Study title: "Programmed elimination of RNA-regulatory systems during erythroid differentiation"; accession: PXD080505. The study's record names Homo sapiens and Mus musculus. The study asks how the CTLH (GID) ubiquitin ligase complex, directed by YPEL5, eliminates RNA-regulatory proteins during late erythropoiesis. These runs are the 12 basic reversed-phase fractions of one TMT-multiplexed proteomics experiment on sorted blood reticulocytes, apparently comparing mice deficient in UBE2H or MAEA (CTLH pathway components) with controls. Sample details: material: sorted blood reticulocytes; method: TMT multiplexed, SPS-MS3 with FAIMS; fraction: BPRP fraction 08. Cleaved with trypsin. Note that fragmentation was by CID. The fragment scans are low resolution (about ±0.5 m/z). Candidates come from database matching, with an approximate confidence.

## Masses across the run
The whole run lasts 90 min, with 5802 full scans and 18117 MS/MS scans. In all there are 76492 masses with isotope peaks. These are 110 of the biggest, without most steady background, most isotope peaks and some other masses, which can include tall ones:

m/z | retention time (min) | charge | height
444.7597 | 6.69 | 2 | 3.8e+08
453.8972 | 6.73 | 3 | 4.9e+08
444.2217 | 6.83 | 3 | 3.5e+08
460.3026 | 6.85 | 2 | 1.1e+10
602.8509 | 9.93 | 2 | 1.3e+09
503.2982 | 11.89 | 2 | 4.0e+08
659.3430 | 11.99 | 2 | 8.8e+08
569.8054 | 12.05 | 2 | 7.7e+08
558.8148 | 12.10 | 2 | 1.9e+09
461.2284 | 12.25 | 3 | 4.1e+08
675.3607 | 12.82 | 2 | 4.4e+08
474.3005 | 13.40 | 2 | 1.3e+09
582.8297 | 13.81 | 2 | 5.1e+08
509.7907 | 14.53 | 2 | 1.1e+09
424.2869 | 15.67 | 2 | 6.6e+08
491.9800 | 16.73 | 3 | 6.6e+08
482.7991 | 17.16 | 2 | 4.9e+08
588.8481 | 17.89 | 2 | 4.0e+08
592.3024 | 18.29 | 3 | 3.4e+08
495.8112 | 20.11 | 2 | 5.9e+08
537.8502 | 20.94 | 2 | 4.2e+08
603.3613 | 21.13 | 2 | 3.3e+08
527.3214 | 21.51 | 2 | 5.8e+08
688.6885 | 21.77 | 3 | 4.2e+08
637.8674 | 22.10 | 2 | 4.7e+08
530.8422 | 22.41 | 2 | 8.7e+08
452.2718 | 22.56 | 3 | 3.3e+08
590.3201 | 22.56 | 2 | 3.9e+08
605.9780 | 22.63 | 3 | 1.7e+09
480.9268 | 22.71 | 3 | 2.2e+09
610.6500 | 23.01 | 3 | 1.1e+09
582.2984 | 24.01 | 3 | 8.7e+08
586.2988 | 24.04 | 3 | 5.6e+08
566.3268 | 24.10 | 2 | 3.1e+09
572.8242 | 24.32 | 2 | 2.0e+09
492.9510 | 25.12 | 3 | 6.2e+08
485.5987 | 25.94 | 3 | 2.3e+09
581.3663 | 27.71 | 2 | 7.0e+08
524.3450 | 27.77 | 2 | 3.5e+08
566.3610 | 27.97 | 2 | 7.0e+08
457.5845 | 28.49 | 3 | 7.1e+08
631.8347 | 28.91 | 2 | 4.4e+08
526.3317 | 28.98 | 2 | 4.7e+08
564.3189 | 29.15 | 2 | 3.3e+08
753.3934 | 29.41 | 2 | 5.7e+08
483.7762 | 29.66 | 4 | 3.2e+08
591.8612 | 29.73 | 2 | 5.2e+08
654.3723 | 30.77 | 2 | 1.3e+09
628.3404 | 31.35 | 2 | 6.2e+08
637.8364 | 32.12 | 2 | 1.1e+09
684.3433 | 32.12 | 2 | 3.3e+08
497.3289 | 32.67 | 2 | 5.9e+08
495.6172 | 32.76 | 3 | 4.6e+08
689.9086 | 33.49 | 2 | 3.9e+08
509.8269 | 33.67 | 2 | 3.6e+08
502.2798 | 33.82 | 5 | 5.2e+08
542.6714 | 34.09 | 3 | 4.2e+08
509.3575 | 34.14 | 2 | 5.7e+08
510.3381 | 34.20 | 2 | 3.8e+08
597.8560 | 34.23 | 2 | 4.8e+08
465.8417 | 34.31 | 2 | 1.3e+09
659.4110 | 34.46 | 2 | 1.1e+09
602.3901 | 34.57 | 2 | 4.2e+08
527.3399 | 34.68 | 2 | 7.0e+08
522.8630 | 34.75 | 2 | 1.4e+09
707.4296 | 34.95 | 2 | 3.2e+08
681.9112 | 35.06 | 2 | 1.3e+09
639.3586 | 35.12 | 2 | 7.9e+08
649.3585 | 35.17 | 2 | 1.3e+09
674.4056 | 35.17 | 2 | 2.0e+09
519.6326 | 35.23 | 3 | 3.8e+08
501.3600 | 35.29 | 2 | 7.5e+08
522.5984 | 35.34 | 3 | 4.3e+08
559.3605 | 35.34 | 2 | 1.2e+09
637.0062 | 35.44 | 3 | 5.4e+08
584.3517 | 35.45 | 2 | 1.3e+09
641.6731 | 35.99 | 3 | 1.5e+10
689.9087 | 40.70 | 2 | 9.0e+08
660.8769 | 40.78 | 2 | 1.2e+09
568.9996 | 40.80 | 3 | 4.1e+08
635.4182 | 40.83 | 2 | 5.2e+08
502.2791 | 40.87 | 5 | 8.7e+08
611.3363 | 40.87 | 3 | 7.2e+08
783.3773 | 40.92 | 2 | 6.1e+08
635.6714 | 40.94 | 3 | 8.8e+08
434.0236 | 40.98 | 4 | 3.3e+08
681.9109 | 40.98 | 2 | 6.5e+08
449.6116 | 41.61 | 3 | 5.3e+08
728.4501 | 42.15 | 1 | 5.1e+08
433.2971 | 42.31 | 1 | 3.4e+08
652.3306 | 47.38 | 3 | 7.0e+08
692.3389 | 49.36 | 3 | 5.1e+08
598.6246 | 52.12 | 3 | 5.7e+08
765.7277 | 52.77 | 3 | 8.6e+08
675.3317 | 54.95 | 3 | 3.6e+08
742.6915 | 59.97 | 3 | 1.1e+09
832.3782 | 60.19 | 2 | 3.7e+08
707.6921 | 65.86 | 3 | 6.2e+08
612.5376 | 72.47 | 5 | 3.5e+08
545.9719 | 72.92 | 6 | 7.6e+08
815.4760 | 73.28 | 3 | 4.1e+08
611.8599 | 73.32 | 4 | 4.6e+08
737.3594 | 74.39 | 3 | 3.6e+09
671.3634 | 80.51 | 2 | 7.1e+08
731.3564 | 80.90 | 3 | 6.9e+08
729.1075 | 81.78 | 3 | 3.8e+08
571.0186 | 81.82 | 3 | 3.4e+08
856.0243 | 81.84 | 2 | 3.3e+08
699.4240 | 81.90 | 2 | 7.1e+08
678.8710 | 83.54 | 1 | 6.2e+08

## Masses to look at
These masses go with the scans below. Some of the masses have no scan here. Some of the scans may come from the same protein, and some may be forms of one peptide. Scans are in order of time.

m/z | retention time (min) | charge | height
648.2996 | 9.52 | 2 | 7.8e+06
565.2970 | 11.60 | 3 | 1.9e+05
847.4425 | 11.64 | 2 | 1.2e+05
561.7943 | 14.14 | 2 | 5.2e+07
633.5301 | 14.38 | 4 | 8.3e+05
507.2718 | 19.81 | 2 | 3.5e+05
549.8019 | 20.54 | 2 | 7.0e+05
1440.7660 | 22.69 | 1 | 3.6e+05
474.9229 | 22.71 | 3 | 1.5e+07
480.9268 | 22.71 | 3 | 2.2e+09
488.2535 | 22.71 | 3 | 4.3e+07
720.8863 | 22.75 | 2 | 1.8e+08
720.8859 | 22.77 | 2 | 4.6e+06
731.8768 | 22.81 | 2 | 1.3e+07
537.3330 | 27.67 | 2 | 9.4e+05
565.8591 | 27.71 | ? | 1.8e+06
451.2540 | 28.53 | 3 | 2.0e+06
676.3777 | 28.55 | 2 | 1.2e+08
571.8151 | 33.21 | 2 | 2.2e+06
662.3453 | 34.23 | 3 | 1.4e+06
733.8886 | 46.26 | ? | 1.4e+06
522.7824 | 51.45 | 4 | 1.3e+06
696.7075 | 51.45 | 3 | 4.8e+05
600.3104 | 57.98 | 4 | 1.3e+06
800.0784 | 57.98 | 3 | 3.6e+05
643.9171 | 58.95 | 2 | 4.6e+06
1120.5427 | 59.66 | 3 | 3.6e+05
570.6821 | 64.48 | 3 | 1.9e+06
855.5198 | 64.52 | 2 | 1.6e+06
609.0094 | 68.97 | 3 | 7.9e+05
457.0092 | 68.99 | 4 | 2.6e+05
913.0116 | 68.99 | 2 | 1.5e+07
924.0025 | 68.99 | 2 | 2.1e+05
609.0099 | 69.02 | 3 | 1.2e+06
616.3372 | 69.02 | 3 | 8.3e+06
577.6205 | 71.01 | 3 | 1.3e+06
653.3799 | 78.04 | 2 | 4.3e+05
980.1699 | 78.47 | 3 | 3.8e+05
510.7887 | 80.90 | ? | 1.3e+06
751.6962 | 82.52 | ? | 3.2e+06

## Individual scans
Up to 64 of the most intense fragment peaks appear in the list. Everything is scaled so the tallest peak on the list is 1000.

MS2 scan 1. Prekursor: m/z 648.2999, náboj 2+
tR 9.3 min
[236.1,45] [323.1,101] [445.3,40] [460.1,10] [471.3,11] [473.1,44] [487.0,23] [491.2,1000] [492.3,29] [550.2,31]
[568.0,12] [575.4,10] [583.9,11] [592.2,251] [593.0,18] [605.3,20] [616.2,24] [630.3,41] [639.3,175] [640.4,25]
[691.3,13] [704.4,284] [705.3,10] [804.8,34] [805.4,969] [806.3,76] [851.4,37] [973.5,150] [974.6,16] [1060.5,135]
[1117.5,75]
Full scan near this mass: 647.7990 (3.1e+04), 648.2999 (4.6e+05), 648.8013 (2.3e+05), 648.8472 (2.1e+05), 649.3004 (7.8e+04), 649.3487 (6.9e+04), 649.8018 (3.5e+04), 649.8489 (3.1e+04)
Peaks accounted for:
236.1: y2
323.1: y3
491.2: y5
592.2: y6
851.4: y8
445.3: b3
605.3: b4
704.4: b5
805.4: b6
973.5: b8
1060.5: b9
1117.5: b10
473.1: y5-H2O
639.3: p-H2O++
492.3: y5 isotope
705.3: b5 isotope
806.3: b6 isotope
974.6: b8 isotope
Candidate peptides: {"(tmt)-SGAC(cam)VTPASGC(cam)": "99%"}

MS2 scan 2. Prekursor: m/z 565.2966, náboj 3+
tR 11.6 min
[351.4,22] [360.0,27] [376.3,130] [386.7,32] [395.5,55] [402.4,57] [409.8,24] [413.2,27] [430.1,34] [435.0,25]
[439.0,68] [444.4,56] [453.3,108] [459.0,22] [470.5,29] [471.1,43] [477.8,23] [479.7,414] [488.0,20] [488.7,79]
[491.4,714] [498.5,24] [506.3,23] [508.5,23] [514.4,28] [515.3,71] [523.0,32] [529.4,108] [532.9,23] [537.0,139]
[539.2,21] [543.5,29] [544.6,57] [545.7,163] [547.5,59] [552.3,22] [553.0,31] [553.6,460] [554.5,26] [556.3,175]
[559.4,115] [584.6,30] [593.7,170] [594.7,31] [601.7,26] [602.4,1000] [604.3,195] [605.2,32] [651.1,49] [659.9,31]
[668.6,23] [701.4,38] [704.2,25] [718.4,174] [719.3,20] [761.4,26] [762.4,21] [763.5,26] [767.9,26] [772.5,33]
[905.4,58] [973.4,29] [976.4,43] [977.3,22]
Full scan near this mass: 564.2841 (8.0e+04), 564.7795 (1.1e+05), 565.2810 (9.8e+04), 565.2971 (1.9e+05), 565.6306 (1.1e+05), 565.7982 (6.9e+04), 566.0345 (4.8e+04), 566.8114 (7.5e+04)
Peaks accounted for:
376.3: y1
491.4: y2
604.3: y3
718.4: y4
539.2: y9++
761.4: b6
905.4: b8
453.3: b8++
976.4: b9
545.7: b10++
602.4: b11++
479.7: b9-H2O++
537.0: b10-H2O++
559.4: p-H2O+++
605.2: y3 isotope
719.3: y4 isotope
977.3: b9 isotope
Candidate peptides: {"(tmt)-SANDSGGSANLDK(tmt)": "99%"}

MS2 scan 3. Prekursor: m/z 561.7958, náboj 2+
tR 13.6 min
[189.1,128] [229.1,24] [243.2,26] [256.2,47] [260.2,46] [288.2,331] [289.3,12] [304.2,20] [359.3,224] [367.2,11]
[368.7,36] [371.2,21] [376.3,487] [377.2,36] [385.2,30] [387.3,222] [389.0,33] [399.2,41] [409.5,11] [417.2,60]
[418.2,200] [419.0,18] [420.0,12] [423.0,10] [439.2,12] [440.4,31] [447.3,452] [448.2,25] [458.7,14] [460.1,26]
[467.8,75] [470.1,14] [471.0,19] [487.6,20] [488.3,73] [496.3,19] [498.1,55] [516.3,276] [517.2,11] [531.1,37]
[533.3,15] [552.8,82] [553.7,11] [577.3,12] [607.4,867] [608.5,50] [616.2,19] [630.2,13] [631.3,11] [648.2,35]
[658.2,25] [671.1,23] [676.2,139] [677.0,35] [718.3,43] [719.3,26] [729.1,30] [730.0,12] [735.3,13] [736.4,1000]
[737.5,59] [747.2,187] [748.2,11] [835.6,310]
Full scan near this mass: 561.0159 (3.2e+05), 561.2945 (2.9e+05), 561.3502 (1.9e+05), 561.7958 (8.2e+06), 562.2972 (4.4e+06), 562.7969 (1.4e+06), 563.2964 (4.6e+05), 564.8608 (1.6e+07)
Peaks accounted for:
376.3: y1
447.3: y2
607.4: y3
736.4: y4
368.7: y4++
835.6: y5
418.2: y5++
467.8: y6++
189.1: b2
288.2: b3
387.3: b4
516.3: b5
676.2: b6
747.2: b7
359.3: y1-NH3
718.3: y4-H2O
658.2: b6-H2O
260.2: a3
552.8: p-H2O++
377.2: y1 isotope
448.2: y2 isotope
517.2: b5 isotope
608.5: y3 isotope
737.5: y4 isotope
748.2: b7 isotope
Candidate peptides: {"MGVVEC(cam)AK(tmt)": "99%"}

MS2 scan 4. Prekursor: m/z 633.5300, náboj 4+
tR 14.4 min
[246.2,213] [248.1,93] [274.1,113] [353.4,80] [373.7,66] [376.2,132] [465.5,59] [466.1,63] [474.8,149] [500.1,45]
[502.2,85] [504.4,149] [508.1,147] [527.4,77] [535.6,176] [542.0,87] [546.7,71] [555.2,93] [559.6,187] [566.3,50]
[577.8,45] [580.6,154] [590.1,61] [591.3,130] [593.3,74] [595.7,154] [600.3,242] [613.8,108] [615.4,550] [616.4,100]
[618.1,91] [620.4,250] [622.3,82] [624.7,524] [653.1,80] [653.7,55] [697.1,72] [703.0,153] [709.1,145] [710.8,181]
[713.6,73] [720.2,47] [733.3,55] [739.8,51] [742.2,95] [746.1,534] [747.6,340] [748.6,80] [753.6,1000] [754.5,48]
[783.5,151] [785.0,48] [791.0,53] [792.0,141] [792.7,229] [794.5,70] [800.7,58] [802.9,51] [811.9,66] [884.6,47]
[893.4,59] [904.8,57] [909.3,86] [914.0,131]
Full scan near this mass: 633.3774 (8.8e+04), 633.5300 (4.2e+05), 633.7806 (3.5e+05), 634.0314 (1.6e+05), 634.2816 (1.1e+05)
Peaks accounted for:
373.7: y6++
909.3: y7
624.7: y10++
792.7: y13++
914.0: y15++
811.9: b12++
893.4: b13++
710.8: y12++ or b10++
746.1: y6 or b17+++
Candidate peptides: {"(tmt)-C(cam)LTTNEYDGHTTYPSHQYD": "90%"}

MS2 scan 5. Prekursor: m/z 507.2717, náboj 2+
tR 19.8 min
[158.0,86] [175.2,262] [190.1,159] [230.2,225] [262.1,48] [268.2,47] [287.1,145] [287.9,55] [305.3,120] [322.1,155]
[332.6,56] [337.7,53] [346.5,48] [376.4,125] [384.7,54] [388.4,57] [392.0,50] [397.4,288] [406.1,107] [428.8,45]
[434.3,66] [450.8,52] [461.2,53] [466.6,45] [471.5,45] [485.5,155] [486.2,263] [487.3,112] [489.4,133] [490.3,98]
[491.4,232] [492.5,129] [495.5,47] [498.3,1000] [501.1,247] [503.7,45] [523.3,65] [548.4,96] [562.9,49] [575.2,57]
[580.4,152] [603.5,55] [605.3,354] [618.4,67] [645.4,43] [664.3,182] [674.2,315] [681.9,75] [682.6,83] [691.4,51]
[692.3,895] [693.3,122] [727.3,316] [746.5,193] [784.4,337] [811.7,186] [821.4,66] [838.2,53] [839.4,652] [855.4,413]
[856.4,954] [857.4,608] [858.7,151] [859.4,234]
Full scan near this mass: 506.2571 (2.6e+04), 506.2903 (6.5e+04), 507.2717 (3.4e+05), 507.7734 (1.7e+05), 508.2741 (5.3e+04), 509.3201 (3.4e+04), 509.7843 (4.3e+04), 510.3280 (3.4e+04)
Peaks accounted for:
175.2: y1
322.1: y2
523.3: y5
580.4: y6
727.3: y7
287.1: b1
434.3: b2
491.4: b3
548.4: b4
605.3: b5
692.3: b6
839.4: b7
821.4: b7-H2O
406.1: a2
498.3: p-H2O++
693.3: b6 isotope
Candidate peptides: {"(tmt)-GFGGGSFR": "99%"}

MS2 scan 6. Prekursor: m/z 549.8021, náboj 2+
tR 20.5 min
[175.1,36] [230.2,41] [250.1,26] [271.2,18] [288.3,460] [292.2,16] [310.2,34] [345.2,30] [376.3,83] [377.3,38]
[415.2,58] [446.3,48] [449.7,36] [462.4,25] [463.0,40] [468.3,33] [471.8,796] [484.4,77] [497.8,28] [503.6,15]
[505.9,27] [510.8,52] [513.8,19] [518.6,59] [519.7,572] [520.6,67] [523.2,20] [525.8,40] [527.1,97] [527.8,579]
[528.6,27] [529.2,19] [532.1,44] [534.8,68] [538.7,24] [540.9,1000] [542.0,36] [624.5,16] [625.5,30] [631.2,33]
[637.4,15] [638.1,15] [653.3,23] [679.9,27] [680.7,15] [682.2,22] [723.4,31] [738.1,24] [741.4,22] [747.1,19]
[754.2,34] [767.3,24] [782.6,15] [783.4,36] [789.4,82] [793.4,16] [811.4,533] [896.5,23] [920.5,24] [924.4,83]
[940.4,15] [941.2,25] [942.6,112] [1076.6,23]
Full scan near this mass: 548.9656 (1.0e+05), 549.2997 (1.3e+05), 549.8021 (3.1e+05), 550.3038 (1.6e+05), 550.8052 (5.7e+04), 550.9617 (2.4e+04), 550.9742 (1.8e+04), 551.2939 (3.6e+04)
Peaks accounted for:
175.1: y1
288.3: y2
468.3: b2
682.2: b4
811.4: b5
924.4: b6
896.5: a6
540.9: p-H2O++
Candidate peptides: {"(tmt)-SEITELR + a sodium ion in place of a proton (+21.982 Da) (site open)": "90%"}

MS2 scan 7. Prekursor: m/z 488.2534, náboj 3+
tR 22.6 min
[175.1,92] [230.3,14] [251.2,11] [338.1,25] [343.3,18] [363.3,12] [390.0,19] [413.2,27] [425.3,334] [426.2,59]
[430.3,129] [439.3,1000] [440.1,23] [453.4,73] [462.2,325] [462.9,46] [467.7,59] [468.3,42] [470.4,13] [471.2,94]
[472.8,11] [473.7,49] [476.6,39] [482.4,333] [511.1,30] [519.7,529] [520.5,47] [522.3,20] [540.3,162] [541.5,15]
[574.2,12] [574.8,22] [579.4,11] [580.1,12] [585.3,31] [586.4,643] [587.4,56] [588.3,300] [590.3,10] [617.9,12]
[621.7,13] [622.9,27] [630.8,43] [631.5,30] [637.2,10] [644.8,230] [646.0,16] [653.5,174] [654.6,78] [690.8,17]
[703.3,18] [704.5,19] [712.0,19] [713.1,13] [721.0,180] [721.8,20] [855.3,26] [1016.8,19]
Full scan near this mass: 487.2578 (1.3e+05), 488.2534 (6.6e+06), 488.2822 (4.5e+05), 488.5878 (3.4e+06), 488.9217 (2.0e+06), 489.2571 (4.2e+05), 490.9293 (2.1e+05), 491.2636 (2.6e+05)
Peaks accounted for:
175.1: y1
425.3: y3
540.3: y4
439.3: y7++
471.2: b2
586.4: b3
462.2: b6++
519.7: b7++
588.3: b8++
644.8: b9++
430.3: y7-H2O++
482.4: p-H2O+++
426.2: y3 isotope
541.5: y4 isotope
587.4: b3 isotope
Candidate peptides: {"(tmt)-LQDVTDDHIR, carrying a sodium ion in place of a proton (+21.982 Da) at an undetermined site": "90%"}

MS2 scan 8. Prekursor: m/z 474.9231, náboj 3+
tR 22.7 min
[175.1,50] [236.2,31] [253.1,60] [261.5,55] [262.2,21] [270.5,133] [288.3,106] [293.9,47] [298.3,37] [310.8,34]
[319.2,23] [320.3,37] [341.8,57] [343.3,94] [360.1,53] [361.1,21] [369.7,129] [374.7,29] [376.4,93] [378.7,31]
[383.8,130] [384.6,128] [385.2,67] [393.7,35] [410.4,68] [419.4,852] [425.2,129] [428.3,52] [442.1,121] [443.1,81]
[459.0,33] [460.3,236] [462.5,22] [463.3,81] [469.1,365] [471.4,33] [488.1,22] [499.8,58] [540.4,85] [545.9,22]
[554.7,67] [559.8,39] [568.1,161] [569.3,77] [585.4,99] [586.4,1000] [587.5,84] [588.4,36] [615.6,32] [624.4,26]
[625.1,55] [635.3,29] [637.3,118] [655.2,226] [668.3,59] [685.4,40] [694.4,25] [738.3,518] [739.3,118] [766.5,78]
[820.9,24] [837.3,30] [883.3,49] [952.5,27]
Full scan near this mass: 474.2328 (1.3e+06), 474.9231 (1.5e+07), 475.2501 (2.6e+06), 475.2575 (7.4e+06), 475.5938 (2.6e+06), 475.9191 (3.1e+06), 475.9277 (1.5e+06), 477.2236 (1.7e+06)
Against scan 7, the neutral mass is about 39.99 Da lighter. Shared peaks include that scan's b2, b3, y1, y3 and y4. Moved by the same mass, divided by the ion's charge: scan 7's b6++ to 442.1, b7++ to 499.8, y7++ to 419.4.
Peaks accounted for:
175.1: y1
288.3: y2
425.2: y3
540.4: y4
637.3: y5
319.2: y5++
738.3: y6
369.7: y6++
837.3: y7
419.4: y7++
952.5: y8
343.3: b1
471.4: b2
586.4: b3
685.4: b4
442.1: b6++
499.8: b7++
469.1: p-H2O+++
587.5: b3 isotope
739.3: y6 isotope
Candidate peptides: {"(tmt)-LQDVTD(-h2o)DHIR": "50%", "(tmt)-LQDVT(-h2o)DDHIR": "35%"}
These differ only in where the modification sits.

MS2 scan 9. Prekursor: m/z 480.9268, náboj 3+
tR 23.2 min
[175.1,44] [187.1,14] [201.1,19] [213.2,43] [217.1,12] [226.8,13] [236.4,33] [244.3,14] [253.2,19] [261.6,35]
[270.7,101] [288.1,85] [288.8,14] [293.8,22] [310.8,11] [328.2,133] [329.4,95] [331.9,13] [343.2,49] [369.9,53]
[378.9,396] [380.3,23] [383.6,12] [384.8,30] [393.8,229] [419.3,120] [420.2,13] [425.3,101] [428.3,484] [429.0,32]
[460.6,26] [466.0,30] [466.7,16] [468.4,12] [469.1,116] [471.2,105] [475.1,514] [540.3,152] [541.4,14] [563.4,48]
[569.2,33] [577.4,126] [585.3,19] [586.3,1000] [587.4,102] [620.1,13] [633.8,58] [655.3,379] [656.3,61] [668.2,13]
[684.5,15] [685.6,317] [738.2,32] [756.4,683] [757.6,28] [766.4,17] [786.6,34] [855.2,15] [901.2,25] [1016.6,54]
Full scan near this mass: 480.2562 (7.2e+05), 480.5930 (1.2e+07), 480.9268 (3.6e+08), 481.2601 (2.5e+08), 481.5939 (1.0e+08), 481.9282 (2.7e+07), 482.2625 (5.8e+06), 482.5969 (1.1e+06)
Relative to scan 7, this peptide measures about 21.98 Da lighter. Recurring here: that scan's b2, b3, y1, y3 and y4. Shifted by that mass, divided by the ion's charge: that scan's b8++ to 577.4, b9++ to 633.8, y7++ to 428.3.
Peaks accounted for:
175.1: y1
288.1: y2
425.3: y3
540.3: y4
270.7: y4++
655.3: y5
328.2: y5++
756.4: y6
378.9: y6++
428.3: y7++
343.2: b1
471.2: b2
586.3: b3
685.6: b4
393.8: b5++
1016.6: b7
577.4: b8++
633.8: b9++
419.3: y7-H2O++
384.8: b5-H2O++
475.1: p-H2O+++
541.4: y4 isotope
587.4: b3 isotope
656.3: y5 isotope
Candidate peptides: {"(tmt)-LQDVTDDHIR": "99%"}

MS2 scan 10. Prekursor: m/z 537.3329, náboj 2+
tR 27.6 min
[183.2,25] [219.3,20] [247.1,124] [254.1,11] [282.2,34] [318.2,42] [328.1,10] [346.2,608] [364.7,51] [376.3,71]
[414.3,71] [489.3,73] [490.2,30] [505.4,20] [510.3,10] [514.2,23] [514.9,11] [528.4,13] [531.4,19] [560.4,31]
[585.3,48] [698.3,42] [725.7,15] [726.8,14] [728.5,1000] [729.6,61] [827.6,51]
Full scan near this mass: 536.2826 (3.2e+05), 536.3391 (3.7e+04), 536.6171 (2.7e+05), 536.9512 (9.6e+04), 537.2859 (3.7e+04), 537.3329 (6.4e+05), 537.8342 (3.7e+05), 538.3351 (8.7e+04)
Peaks accounted for:
376.3: y1
489.3: y2
560.4: y3
728.5: y5
364.7: y5++
827.6: y6
414.3: y6++
247.1: b2
346.2: b3
514.2: b5
585.3: b6
698.3: b7
318.2: a3
490.2: y2 isotope
729.6: y5 isotope
Candidate peptides: {"M(ox)VVPAALK(tmt)": "99%"}

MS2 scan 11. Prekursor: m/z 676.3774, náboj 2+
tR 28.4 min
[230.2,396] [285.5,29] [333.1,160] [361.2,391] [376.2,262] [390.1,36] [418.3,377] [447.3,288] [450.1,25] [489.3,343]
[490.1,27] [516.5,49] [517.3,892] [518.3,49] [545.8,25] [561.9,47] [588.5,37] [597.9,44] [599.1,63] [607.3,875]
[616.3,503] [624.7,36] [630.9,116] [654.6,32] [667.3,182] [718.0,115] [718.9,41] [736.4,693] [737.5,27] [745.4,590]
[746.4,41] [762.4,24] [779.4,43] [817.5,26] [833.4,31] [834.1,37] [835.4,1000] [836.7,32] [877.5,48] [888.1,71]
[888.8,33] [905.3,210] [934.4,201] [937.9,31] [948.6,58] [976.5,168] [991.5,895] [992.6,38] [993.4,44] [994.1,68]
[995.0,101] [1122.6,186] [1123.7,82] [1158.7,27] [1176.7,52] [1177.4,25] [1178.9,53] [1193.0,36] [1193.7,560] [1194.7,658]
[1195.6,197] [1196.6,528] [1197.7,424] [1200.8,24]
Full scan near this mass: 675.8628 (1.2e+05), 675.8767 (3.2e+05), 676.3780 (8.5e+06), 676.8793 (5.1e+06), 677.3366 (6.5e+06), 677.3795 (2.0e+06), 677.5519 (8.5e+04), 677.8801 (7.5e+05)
Relative to scan 3, this peptide measures about 229.16 Da heavier. Recurring here: that scan's y1, y2, y3, y4 and y5. Moved by the same mass: that scan's b3 to 517.3, b4 to 616.3, b5 to 745.4, b6 to 905.3, b7 to 976.5.
Peaks accounted for:
376.2: y1
447.3: y2
607.3: y3
736.4: y4
835.4: y5
934.4: y6
991.5: y7
361.2: b1
517.3: b3
616.3: b4
745.4: b5
905.3: b6
976.5: b7
817.5: y5-H2O
333.1: a1
390.1: a2
489.3: a3
877.5: a6
418.3: b2 or y5++
667.3: p-H2O++
518.3: b3 isotope
737.5: y4 isotope
746.4: b5 isotope
992.6: y7 isotope
Candidate peptides: {"(tmt)-MGVVEC(cam)AK(tmt)": "99%"}

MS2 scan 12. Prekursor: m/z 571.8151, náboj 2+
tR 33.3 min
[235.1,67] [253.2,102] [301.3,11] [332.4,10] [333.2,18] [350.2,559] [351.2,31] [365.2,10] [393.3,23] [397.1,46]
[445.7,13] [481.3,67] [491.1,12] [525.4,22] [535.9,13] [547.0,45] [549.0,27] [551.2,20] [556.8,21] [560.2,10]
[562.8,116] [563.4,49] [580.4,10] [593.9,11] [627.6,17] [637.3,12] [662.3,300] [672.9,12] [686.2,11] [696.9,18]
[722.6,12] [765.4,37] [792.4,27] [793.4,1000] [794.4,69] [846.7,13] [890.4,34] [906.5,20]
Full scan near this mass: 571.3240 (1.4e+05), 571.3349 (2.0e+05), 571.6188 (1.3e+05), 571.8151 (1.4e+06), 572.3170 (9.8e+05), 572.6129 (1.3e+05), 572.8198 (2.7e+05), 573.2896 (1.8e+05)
Peaks accounted for:
253.2: y2
350.2: y3
481.3: y4
393.3: b1
563.4: b3
662.3: b4
793.4: b5
890.4: b6
235.1: y2-H2O
765.4: a5
562.8: p-H2O++
351.2: y3 isotope
794.4: b5 isotope
Candidate peptides: {"(tmt)-YVAVMPPH": "99%"}

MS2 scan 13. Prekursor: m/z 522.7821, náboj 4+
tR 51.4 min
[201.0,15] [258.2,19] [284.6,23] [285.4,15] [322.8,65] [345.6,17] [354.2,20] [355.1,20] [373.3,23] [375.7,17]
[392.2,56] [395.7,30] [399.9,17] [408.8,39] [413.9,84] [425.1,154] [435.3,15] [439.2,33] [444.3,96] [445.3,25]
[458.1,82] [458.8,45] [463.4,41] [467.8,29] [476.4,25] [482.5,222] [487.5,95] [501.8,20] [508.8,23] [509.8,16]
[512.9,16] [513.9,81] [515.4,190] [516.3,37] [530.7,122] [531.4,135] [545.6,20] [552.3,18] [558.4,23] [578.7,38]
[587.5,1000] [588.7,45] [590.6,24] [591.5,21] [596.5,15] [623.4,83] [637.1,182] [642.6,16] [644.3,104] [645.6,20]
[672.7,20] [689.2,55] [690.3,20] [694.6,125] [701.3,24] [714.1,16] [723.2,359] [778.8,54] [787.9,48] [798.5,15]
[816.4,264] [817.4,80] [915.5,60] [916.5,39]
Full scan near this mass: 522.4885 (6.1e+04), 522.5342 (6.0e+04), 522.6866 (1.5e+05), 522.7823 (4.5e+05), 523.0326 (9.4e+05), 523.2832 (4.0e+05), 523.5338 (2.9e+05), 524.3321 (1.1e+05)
Peaks accounted for:
439.2: y3
689.2: y5
413.9: y6++
530.7: y8++
587.5: y9++
637.1: y10++
425.1: y10+++
694.6: y11++
723.2: y12++
482.5: y12+++
444.3: b2
515.4: b3
644.3: b4
701.3: b5
816.4: b6
915.5: b7
558.4: b9++
487.5: y7++ or a3
445.3: b2 isotope
516.3: b3 isotope
690.3: y5 isotope
817.4: b6 isotope
916.5: b7 isotope
Candidate peptides: {"(tmt)-TLAEGDVLSFHHITYR": "99%"}

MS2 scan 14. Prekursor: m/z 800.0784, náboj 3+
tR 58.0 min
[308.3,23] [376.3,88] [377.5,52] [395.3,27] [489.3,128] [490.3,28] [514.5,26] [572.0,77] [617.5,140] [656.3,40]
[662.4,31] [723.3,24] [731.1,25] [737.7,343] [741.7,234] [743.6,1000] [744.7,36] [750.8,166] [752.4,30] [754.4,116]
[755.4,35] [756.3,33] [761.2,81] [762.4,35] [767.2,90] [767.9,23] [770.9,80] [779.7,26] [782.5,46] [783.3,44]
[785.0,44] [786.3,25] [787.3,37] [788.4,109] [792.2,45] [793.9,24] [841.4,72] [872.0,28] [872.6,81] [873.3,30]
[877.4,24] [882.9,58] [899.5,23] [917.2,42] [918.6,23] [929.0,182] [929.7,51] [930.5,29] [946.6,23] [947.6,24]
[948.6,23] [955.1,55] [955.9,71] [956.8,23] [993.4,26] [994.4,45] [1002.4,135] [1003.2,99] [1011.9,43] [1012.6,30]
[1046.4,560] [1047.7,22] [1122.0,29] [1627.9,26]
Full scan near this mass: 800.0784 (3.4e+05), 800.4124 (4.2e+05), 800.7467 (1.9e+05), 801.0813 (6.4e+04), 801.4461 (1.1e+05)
Peaks accounted for:
376.3: y1
489.3: y2
617.5: y3
754.4: y4
841.4: y5
572.0: y8++
741.7: y11++
792.2: y12++
872.0: y13++
929.0: y14++
1002.4: y15++
1046.4: y16++
743.6: y17+++
767.2: y18+++
308.3: b3
395.3: b4
656.3: b6
917.2: b8
1011.9: b18++
761.2: y18-H2O+++
788.4: a7
490.3: y2 isotope
755.4: y4 isotope
Candidate peptides: {"VAHSFNC(cam)TPIEGMLSHQLK(tmt)": "99%"}

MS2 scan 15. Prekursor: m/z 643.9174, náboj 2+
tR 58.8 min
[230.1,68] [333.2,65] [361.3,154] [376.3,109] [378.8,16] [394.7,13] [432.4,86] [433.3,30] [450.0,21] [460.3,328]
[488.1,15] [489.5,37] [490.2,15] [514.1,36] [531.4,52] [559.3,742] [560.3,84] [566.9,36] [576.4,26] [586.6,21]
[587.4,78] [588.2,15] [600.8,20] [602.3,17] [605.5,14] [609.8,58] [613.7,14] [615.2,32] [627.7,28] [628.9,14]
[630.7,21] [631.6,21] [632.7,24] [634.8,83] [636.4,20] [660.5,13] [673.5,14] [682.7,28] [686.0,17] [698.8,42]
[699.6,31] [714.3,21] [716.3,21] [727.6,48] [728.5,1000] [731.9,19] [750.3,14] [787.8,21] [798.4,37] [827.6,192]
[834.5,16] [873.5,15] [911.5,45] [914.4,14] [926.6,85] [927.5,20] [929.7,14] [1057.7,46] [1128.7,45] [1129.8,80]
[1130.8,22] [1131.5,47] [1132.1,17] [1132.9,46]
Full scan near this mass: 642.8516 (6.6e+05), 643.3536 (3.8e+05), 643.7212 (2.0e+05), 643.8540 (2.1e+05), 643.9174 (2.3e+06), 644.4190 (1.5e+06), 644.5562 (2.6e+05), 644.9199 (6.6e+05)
Relative to scan 10, this peptide measures about 213.17 Da heavier. The peaks in common include that scan's y1, y2, y5 and y6. Moved by the same mass: that scan's b2 to 460.3, b3 to 559.3, b5 to 727.6, b6 to 798.4, b7 to 911.5.
Peaks accounted for:
376.3: y1
489.5: y2
728.5: y5
827.6: y6
926.6: y7
361.3: b1
460.3: b2
559.3: b3
727.6: b5
798.4: b6
911.5: b7
333.2: a1
432.4: a2
531.4: a3
634.8: p-H2O++
927.5: y7 isotope
Candidate peptides: {"(tmt)-MVVPAALK(tmt)": "99%"}

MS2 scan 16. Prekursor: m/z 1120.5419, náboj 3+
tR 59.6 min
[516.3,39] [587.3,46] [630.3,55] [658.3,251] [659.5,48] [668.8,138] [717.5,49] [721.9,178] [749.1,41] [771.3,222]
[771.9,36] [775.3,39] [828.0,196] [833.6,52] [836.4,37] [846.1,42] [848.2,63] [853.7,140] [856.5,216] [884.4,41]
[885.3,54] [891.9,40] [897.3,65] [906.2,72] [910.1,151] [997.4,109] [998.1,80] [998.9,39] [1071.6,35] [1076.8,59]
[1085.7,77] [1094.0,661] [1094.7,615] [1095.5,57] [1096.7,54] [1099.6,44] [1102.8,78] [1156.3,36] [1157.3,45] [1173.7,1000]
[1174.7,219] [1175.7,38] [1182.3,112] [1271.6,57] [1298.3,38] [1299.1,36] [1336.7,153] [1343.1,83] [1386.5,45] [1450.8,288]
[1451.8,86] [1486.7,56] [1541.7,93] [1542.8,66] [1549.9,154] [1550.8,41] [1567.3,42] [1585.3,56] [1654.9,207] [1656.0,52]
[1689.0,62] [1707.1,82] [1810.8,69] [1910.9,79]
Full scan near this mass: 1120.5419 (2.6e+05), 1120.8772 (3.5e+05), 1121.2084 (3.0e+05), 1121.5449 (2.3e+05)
Peaks accounted for:
833.6: y7
1173.7: y10
1336.7: y11
668.8: y11++
1450.8: y12
1549.9: y13
853.7: y15++
910.1: y16++
1182.3: y21++
587.3: b5
658.3: b6
884.4: b8
997.4: b9
1271.6: b11
721.9: b13++
1541.7: b14
1654.9: b15
828.0: b15++
1810.8: b17
906.2: b17++
1094.0: b20++
897.3: b17-H2O++
856.5: b16++ or a8
1343.1: y24-H2O++ or y24-NH3++
1174.7: y10 isotope
1451.8: y12 isotope
1542.8: b14 isotope
1550.8: y13 isotope
1656.0: b15 isotope
Candidate peptides: {"(tmt)-GGEGGAPEINC(cam)NGVIGVVNYPENSNNETLR": "90%"}

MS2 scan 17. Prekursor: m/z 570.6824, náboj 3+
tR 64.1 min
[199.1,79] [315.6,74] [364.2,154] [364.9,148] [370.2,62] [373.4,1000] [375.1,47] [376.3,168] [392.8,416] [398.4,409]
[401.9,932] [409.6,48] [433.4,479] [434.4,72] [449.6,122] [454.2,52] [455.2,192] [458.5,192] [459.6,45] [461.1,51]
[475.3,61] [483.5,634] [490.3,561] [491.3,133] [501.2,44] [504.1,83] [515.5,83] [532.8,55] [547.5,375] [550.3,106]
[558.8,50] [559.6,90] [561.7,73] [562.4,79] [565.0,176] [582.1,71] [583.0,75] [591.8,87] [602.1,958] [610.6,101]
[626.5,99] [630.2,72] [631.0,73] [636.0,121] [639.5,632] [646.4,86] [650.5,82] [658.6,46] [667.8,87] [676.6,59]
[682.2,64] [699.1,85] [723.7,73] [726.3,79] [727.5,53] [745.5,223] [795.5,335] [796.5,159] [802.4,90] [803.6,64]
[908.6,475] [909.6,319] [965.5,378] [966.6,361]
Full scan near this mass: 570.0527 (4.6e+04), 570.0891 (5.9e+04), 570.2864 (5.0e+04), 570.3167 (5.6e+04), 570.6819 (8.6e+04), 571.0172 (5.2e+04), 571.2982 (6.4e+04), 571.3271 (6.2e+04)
Peaks accounted for:
376.3: y1
433.4: y2
490.3: y3
547.5: y4
745.5: y6
373.4: y6++
802.4: y7
401.9: y7++
458.5: y8++
550.3: y10++
795.5: b6
908.6: b7
455.2: b7++
965.5: b8
483.5: b8++
639.5: b12++
667.8: b13++
602.1: b11-H2O++
565.0: p-H2O+++
434.4: y2 isotope
491.3: y3 isotope
796.5: b6 isotope
909.6: b7 isotope
Candidate peptides: {"(tmt)-PGLNAILGPTGGGK(tmt)": "99%"}

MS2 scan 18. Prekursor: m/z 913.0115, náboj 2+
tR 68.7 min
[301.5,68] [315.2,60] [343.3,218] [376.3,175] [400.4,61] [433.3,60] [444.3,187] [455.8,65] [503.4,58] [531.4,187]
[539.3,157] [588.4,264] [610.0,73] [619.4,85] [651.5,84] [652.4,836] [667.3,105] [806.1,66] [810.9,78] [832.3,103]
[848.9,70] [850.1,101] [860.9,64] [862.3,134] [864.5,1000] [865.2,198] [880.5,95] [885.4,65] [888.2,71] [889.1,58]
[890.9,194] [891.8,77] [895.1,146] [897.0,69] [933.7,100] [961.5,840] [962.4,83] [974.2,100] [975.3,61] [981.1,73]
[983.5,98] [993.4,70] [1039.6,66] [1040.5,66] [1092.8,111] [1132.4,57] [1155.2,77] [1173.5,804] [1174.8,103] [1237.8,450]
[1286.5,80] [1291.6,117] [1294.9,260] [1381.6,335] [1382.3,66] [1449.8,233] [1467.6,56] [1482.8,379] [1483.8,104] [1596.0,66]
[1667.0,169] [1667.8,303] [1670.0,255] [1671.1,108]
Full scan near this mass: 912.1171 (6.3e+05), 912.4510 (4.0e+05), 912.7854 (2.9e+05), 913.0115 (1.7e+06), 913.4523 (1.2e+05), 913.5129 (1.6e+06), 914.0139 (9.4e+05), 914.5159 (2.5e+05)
Peaks accounted for:
376.3: y1
539.3: y2
652.4: y3
864.5: y5
993.4: y6
1237.8: y8
619.4: y8++
1294.9: y9
1381.6: y10
1482.8: y11
343.3: b1
444.3: b2
531.4: b3
588.4: b4
832.3: b6
961.5: b7
1173.5: b9
1286.5: b10
1449.8: b11
667.3: b5-H2O
315.2: a1
503.4: a3
962.4: b7 isotope
1483.8: y11 isotope
Candidate peptides: {"(tmt)-ITSGPFEPDLYK(tmt)": "99%"}

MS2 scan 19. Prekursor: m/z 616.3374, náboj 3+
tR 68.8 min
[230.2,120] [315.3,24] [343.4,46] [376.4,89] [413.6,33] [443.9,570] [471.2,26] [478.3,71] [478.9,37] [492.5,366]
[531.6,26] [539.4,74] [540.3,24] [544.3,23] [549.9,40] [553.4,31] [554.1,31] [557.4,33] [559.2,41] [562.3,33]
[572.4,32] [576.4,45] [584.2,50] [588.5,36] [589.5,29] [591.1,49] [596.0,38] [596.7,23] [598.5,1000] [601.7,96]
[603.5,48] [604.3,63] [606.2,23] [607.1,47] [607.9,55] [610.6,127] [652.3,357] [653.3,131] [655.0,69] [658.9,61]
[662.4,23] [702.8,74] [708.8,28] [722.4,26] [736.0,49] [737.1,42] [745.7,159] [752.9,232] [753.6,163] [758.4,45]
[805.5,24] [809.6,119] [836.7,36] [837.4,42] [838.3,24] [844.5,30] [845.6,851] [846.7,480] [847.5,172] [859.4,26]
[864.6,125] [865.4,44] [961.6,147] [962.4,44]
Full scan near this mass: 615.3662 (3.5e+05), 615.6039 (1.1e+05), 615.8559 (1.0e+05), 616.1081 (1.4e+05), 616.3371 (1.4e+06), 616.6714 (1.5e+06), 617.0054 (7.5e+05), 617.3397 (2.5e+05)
Compared with scan 18, this peptide measures about 21.98 Da heavier. The peaks in common include that scan's b1, b4, b7, y1, y2 and y3.
Peaks accounted for:
376.4: y1
539.4: y2
652.3: y3
443.9: y5++
658.9: y9++
752.9: y11++
343.4: b1
588.5: b4
961.6: b7
598.5: b9++
610.6: p-H2O+++
540.3: y2 isotope
653.3: y3 isotope
Candidate peptides: {"(tmt)-ITSGPFEPDLYK(tmt) plus a sodium ion in place of a proton (+21.982 Da), site not determined": "90%"}

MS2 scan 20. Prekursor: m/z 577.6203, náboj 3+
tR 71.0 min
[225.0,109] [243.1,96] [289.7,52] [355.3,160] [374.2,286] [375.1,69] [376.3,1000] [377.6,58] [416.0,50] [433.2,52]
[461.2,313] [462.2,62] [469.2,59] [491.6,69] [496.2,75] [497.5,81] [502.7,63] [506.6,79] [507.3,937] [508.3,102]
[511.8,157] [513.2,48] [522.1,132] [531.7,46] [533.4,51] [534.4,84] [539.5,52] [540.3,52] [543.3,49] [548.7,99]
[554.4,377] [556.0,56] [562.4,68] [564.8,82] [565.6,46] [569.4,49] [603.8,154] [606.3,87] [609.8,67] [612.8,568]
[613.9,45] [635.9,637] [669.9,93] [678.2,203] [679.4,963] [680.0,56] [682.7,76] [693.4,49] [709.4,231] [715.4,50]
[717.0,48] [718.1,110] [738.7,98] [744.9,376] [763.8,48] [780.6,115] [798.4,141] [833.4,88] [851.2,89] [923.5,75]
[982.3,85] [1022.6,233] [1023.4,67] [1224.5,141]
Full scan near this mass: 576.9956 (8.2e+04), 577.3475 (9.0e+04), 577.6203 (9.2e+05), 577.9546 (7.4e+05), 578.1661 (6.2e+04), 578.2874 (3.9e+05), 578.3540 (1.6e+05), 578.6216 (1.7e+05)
Peaks accounted for:
376.3: y1
507.3: y2
289.7: y3++
709.4: y4
355.3: y4++
497.5: y8++
554.4: y9++
635.9: y10++
679.4: y11++
744.9: y12++
243.1: b2
374.2: b3
461.2: b4
923.5: b9
511.8: b10++
1224.5: b12
612.8: b12++
678.2: b13++
225.0: b2-H2O
606.3: b5-H2O
603.8: b12-H2O++
433.2: a4
375.1: b3 isotope
508.3: y2 isotope
Candidate peptides: {"(ac)-SIMSYNGGAVMAMK(tmt)": "99%"}

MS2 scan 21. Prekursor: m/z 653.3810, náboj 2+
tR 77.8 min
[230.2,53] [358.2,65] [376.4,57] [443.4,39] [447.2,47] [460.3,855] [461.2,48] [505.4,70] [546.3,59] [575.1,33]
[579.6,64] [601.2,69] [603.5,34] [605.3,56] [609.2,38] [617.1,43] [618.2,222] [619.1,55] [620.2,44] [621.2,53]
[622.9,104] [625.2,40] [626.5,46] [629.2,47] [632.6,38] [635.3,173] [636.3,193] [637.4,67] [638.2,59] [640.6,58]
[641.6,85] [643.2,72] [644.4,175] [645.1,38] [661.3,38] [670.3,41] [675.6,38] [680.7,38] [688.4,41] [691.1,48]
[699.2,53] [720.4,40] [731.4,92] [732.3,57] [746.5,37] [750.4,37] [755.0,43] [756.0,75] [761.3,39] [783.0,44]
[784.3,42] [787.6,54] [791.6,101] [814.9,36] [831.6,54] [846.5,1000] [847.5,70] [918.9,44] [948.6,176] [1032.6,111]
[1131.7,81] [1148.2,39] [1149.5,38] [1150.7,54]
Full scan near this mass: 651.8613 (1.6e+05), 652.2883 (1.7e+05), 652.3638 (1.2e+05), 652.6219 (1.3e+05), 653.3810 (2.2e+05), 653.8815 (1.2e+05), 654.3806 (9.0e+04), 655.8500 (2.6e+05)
Peaks accounted for:
460.3: y3
688.4: y5
948.6: y7
358.2: b1
505.4: b2
618.2: b3
731.4: b4
846.5: b5
1032.6: b6
1131.7: b7
670.3: y5-H2O
644.4: p-H2O++
461.2: y3 isotope
619.1: b3 isotope
732.3: b4 isotope
847.5: b5 isotope
Candidate peptides: {"(tmt)-QFLIDWVR": "99%"}

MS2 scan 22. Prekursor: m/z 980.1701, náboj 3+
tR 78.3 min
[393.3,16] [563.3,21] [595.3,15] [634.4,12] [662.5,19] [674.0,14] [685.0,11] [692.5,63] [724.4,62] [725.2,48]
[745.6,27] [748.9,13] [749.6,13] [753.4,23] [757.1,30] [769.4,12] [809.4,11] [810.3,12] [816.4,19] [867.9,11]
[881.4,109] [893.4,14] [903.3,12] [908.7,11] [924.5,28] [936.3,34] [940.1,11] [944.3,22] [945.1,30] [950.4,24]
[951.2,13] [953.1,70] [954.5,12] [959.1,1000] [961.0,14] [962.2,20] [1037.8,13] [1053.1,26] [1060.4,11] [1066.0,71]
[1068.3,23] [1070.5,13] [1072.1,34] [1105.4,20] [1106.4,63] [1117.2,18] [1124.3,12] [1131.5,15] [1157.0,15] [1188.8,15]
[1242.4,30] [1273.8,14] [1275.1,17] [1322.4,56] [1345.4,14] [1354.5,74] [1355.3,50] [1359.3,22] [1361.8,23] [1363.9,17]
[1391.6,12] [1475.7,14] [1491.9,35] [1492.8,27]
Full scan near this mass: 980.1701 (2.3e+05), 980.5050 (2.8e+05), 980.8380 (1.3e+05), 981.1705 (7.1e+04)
Peaks accounted for:
924.5: y8
1491.9: y14
563.3: b3
724.4: b11++
1354.5: b23++
1492.8: y14 isotope
Candidate peptides: {"(tmt)-YVAVM(ox)PPHIGDQPLTGAYTVTLDGR plus a sodium ion in place of a proton (+21.982 Da), site not determined": "40%", "anything else": "60%"}

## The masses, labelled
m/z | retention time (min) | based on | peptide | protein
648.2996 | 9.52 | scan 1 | (tmt)-SGAC(cam)VTPASGC(cam) | Gtpbp1
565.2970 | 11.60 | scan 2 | (tmt)-SANDSGGSANLDK(tmt) | Dhx29
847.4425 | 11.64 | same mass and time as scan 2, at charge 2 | (tmt)-SANDSGGSANLDK(tmt) | Dhx29
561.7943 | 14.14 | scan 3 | MGVVEC(cam)AK(tmt) | Pa2g4
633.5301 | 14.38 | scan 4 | (tmt)-C(cam)LTTNEYDGHTTYPSHQYD | Blvrb
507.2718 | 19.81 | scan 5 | (tmt)-GFGGGSFR | KRT10 of Homo sapiens (or a close relative), a contaminant
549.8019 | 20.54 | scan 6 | (tmt)-SEITELR with a sodium ion in place of a proton (+21.982 Da); the site is not settled | KRT10 of Homo sapiens (or a close relative), a contaminant
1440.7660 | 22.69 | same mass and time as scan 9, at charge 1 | (tmt)-LQDVTDDHIR | Blvrb
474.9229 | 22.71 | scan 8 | (tmt)-LQDVTD(-h2o)DHIR (site uncertain) | Blvrb
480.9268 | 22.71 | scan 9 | (tmt)-LQDVTDDHIR | Blvrb
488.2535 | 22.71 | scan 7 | (tmt)-LQDVTDDHIR + a sodium ion in place of a proton (+21.982 Da) (site open) | Blvrb
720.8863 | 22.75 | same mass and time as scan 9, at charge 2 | (tmt)-LQDVTDDHIR | Blvrb
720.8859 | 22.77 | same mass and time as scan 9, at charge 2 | (tmt)-LQDVTDDHIR | Blvrb
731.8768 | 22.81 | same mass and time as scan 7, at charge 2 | (tmt)-LQDVTDDHIR, carrying a sodium ion in place of a proton (+21.982 Da) at an undetermined site | Blvrb
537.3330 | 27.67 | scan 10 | M(ox)VVPAALK(tmt) | Rpl13a (or a close relative)
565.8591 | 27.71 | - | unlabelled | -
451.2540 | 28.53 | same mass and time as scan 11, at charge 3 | (tmt)-MGVVEC(cam)AK(tmt) | Pa2g4
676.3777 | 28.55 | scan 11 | (tmt)-MGVVEC(cam)AK(tmt) | Pa2g4
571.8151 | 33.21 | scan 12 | (tmt)-YVAVMPPH | Blvrb
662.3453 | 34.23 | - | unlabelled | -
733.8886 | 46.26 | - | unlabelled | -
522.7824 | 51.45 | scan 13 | (tmt)-TLAEGDVLSFHHITYR | Abcg2
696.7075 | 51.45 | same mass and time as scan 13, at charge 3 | (tmt)-TLAEGDVLSFHHITYR | Abcg2
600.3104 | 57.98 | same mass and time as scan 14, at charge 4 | VAHSFNC(cam)TPIEGMLSHQLK(tmt) | Pa2g4
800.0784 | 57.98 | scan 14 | VAHSFNC(cam)TPIEGMLSHQLK(tmt) | Pa2g4
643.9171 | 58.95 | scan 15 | (tmt)-MVVPAALK(tmt) | Rpl13a (or a close relative)
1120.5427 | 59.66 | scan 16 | (tmt)-GGEGGAPEINC(cam)NGVIGVVNYPENSNNETLR | Srpk1
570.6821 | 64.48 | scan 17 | (tmt)-PGLNAILGPTGGGK(tmt) | Abcg2
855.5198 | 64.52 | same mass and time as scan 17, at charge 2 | (tmt)-PGLNAILGPTGGGK(tmt) | Abcg2
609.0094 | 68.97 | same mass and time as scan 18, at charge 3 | (tmt)-ITSGPFEPDLYK(tmt) | Pa2g4
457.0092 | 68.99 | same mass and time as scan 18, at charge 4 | (tmt)-ITSGPFEPDLYK(tmt) | Pa2g4
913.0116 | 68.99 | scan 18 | (tmt)-ITSGPFEPDLYK(tmt) | Pa2g4
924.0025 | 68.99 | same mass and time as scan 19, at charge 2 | (tmt)-ITSGPFEPDLYK(tmt) and a sodium ion in place of a proton (+21.982 Da), position not fixed by the fragments | Pa2g4
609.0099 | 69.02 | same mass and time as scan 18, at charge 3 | (tmt)-ITSGPFEPDLYK(tmt) | Pa2g4
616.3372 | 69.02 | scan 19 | (tmt)-ITSGPFEPDLYK(tmt) and a sodium ion in place of a proton (+21.982 Da), position not fixed by the fragments | Pa2g4
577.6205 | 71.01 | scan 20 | (ac)-SIMSYNGGAVMAMK(tmt) | Psmb3
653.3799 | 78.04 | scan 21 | (tmt)-QFLIDWVR | Dhx29
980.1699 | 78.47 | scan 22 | (tmt)-YVAVM(ox)PPHIGDQPLTGAYTVTLDGR, carrying a sodium ion in place of a proton (+21.982 Da) at an undetermined site (only a guess) | Blvrb, if the peptide is right
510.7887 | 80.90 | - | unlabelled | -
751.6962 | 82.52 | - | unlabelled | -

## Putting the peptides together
- Scans 2 and 21: 2 peptides of ATP-dependent RNA helicase DHX29 (Dhx29, Q6PGC1). These scans cover residues 69-81 and 379-386 of its 1365 residues.
- Scans 3, 11, 14, 18 and 19: 3 peptides of Proliferation-associated protein 2G4 (Pa2g4, P50580). These scans cover residues 173-191, 291-298 and 333-344 of its 394 residues.
- Scans 4, 7, 8, 9 and 12: 3 peptides of Flavin reductase (NADPH) (Blvrb, Q923D2). These scans cover residues 125-134, 146-153 and 188-206 of its 206 residues. Scan 22 may belong here too.
- Scans 5 and 6: 2 peptides of Keratin, type I cytoskeletal 10 (KRT10, P13645, Homo sapiens), a common contaminant. These scans cover residues 79-86 and 363-369 of its 584 residues. 1 of the peptides could also come from a close relative.
- Scans 13 and 17: 2 peptides of Broad substrate specificity ATP-binding cassette transporter ABCG2 (Abcg2, Q7TMS5). These scans cover residues 30-45 and 72-85 of its 657 residues.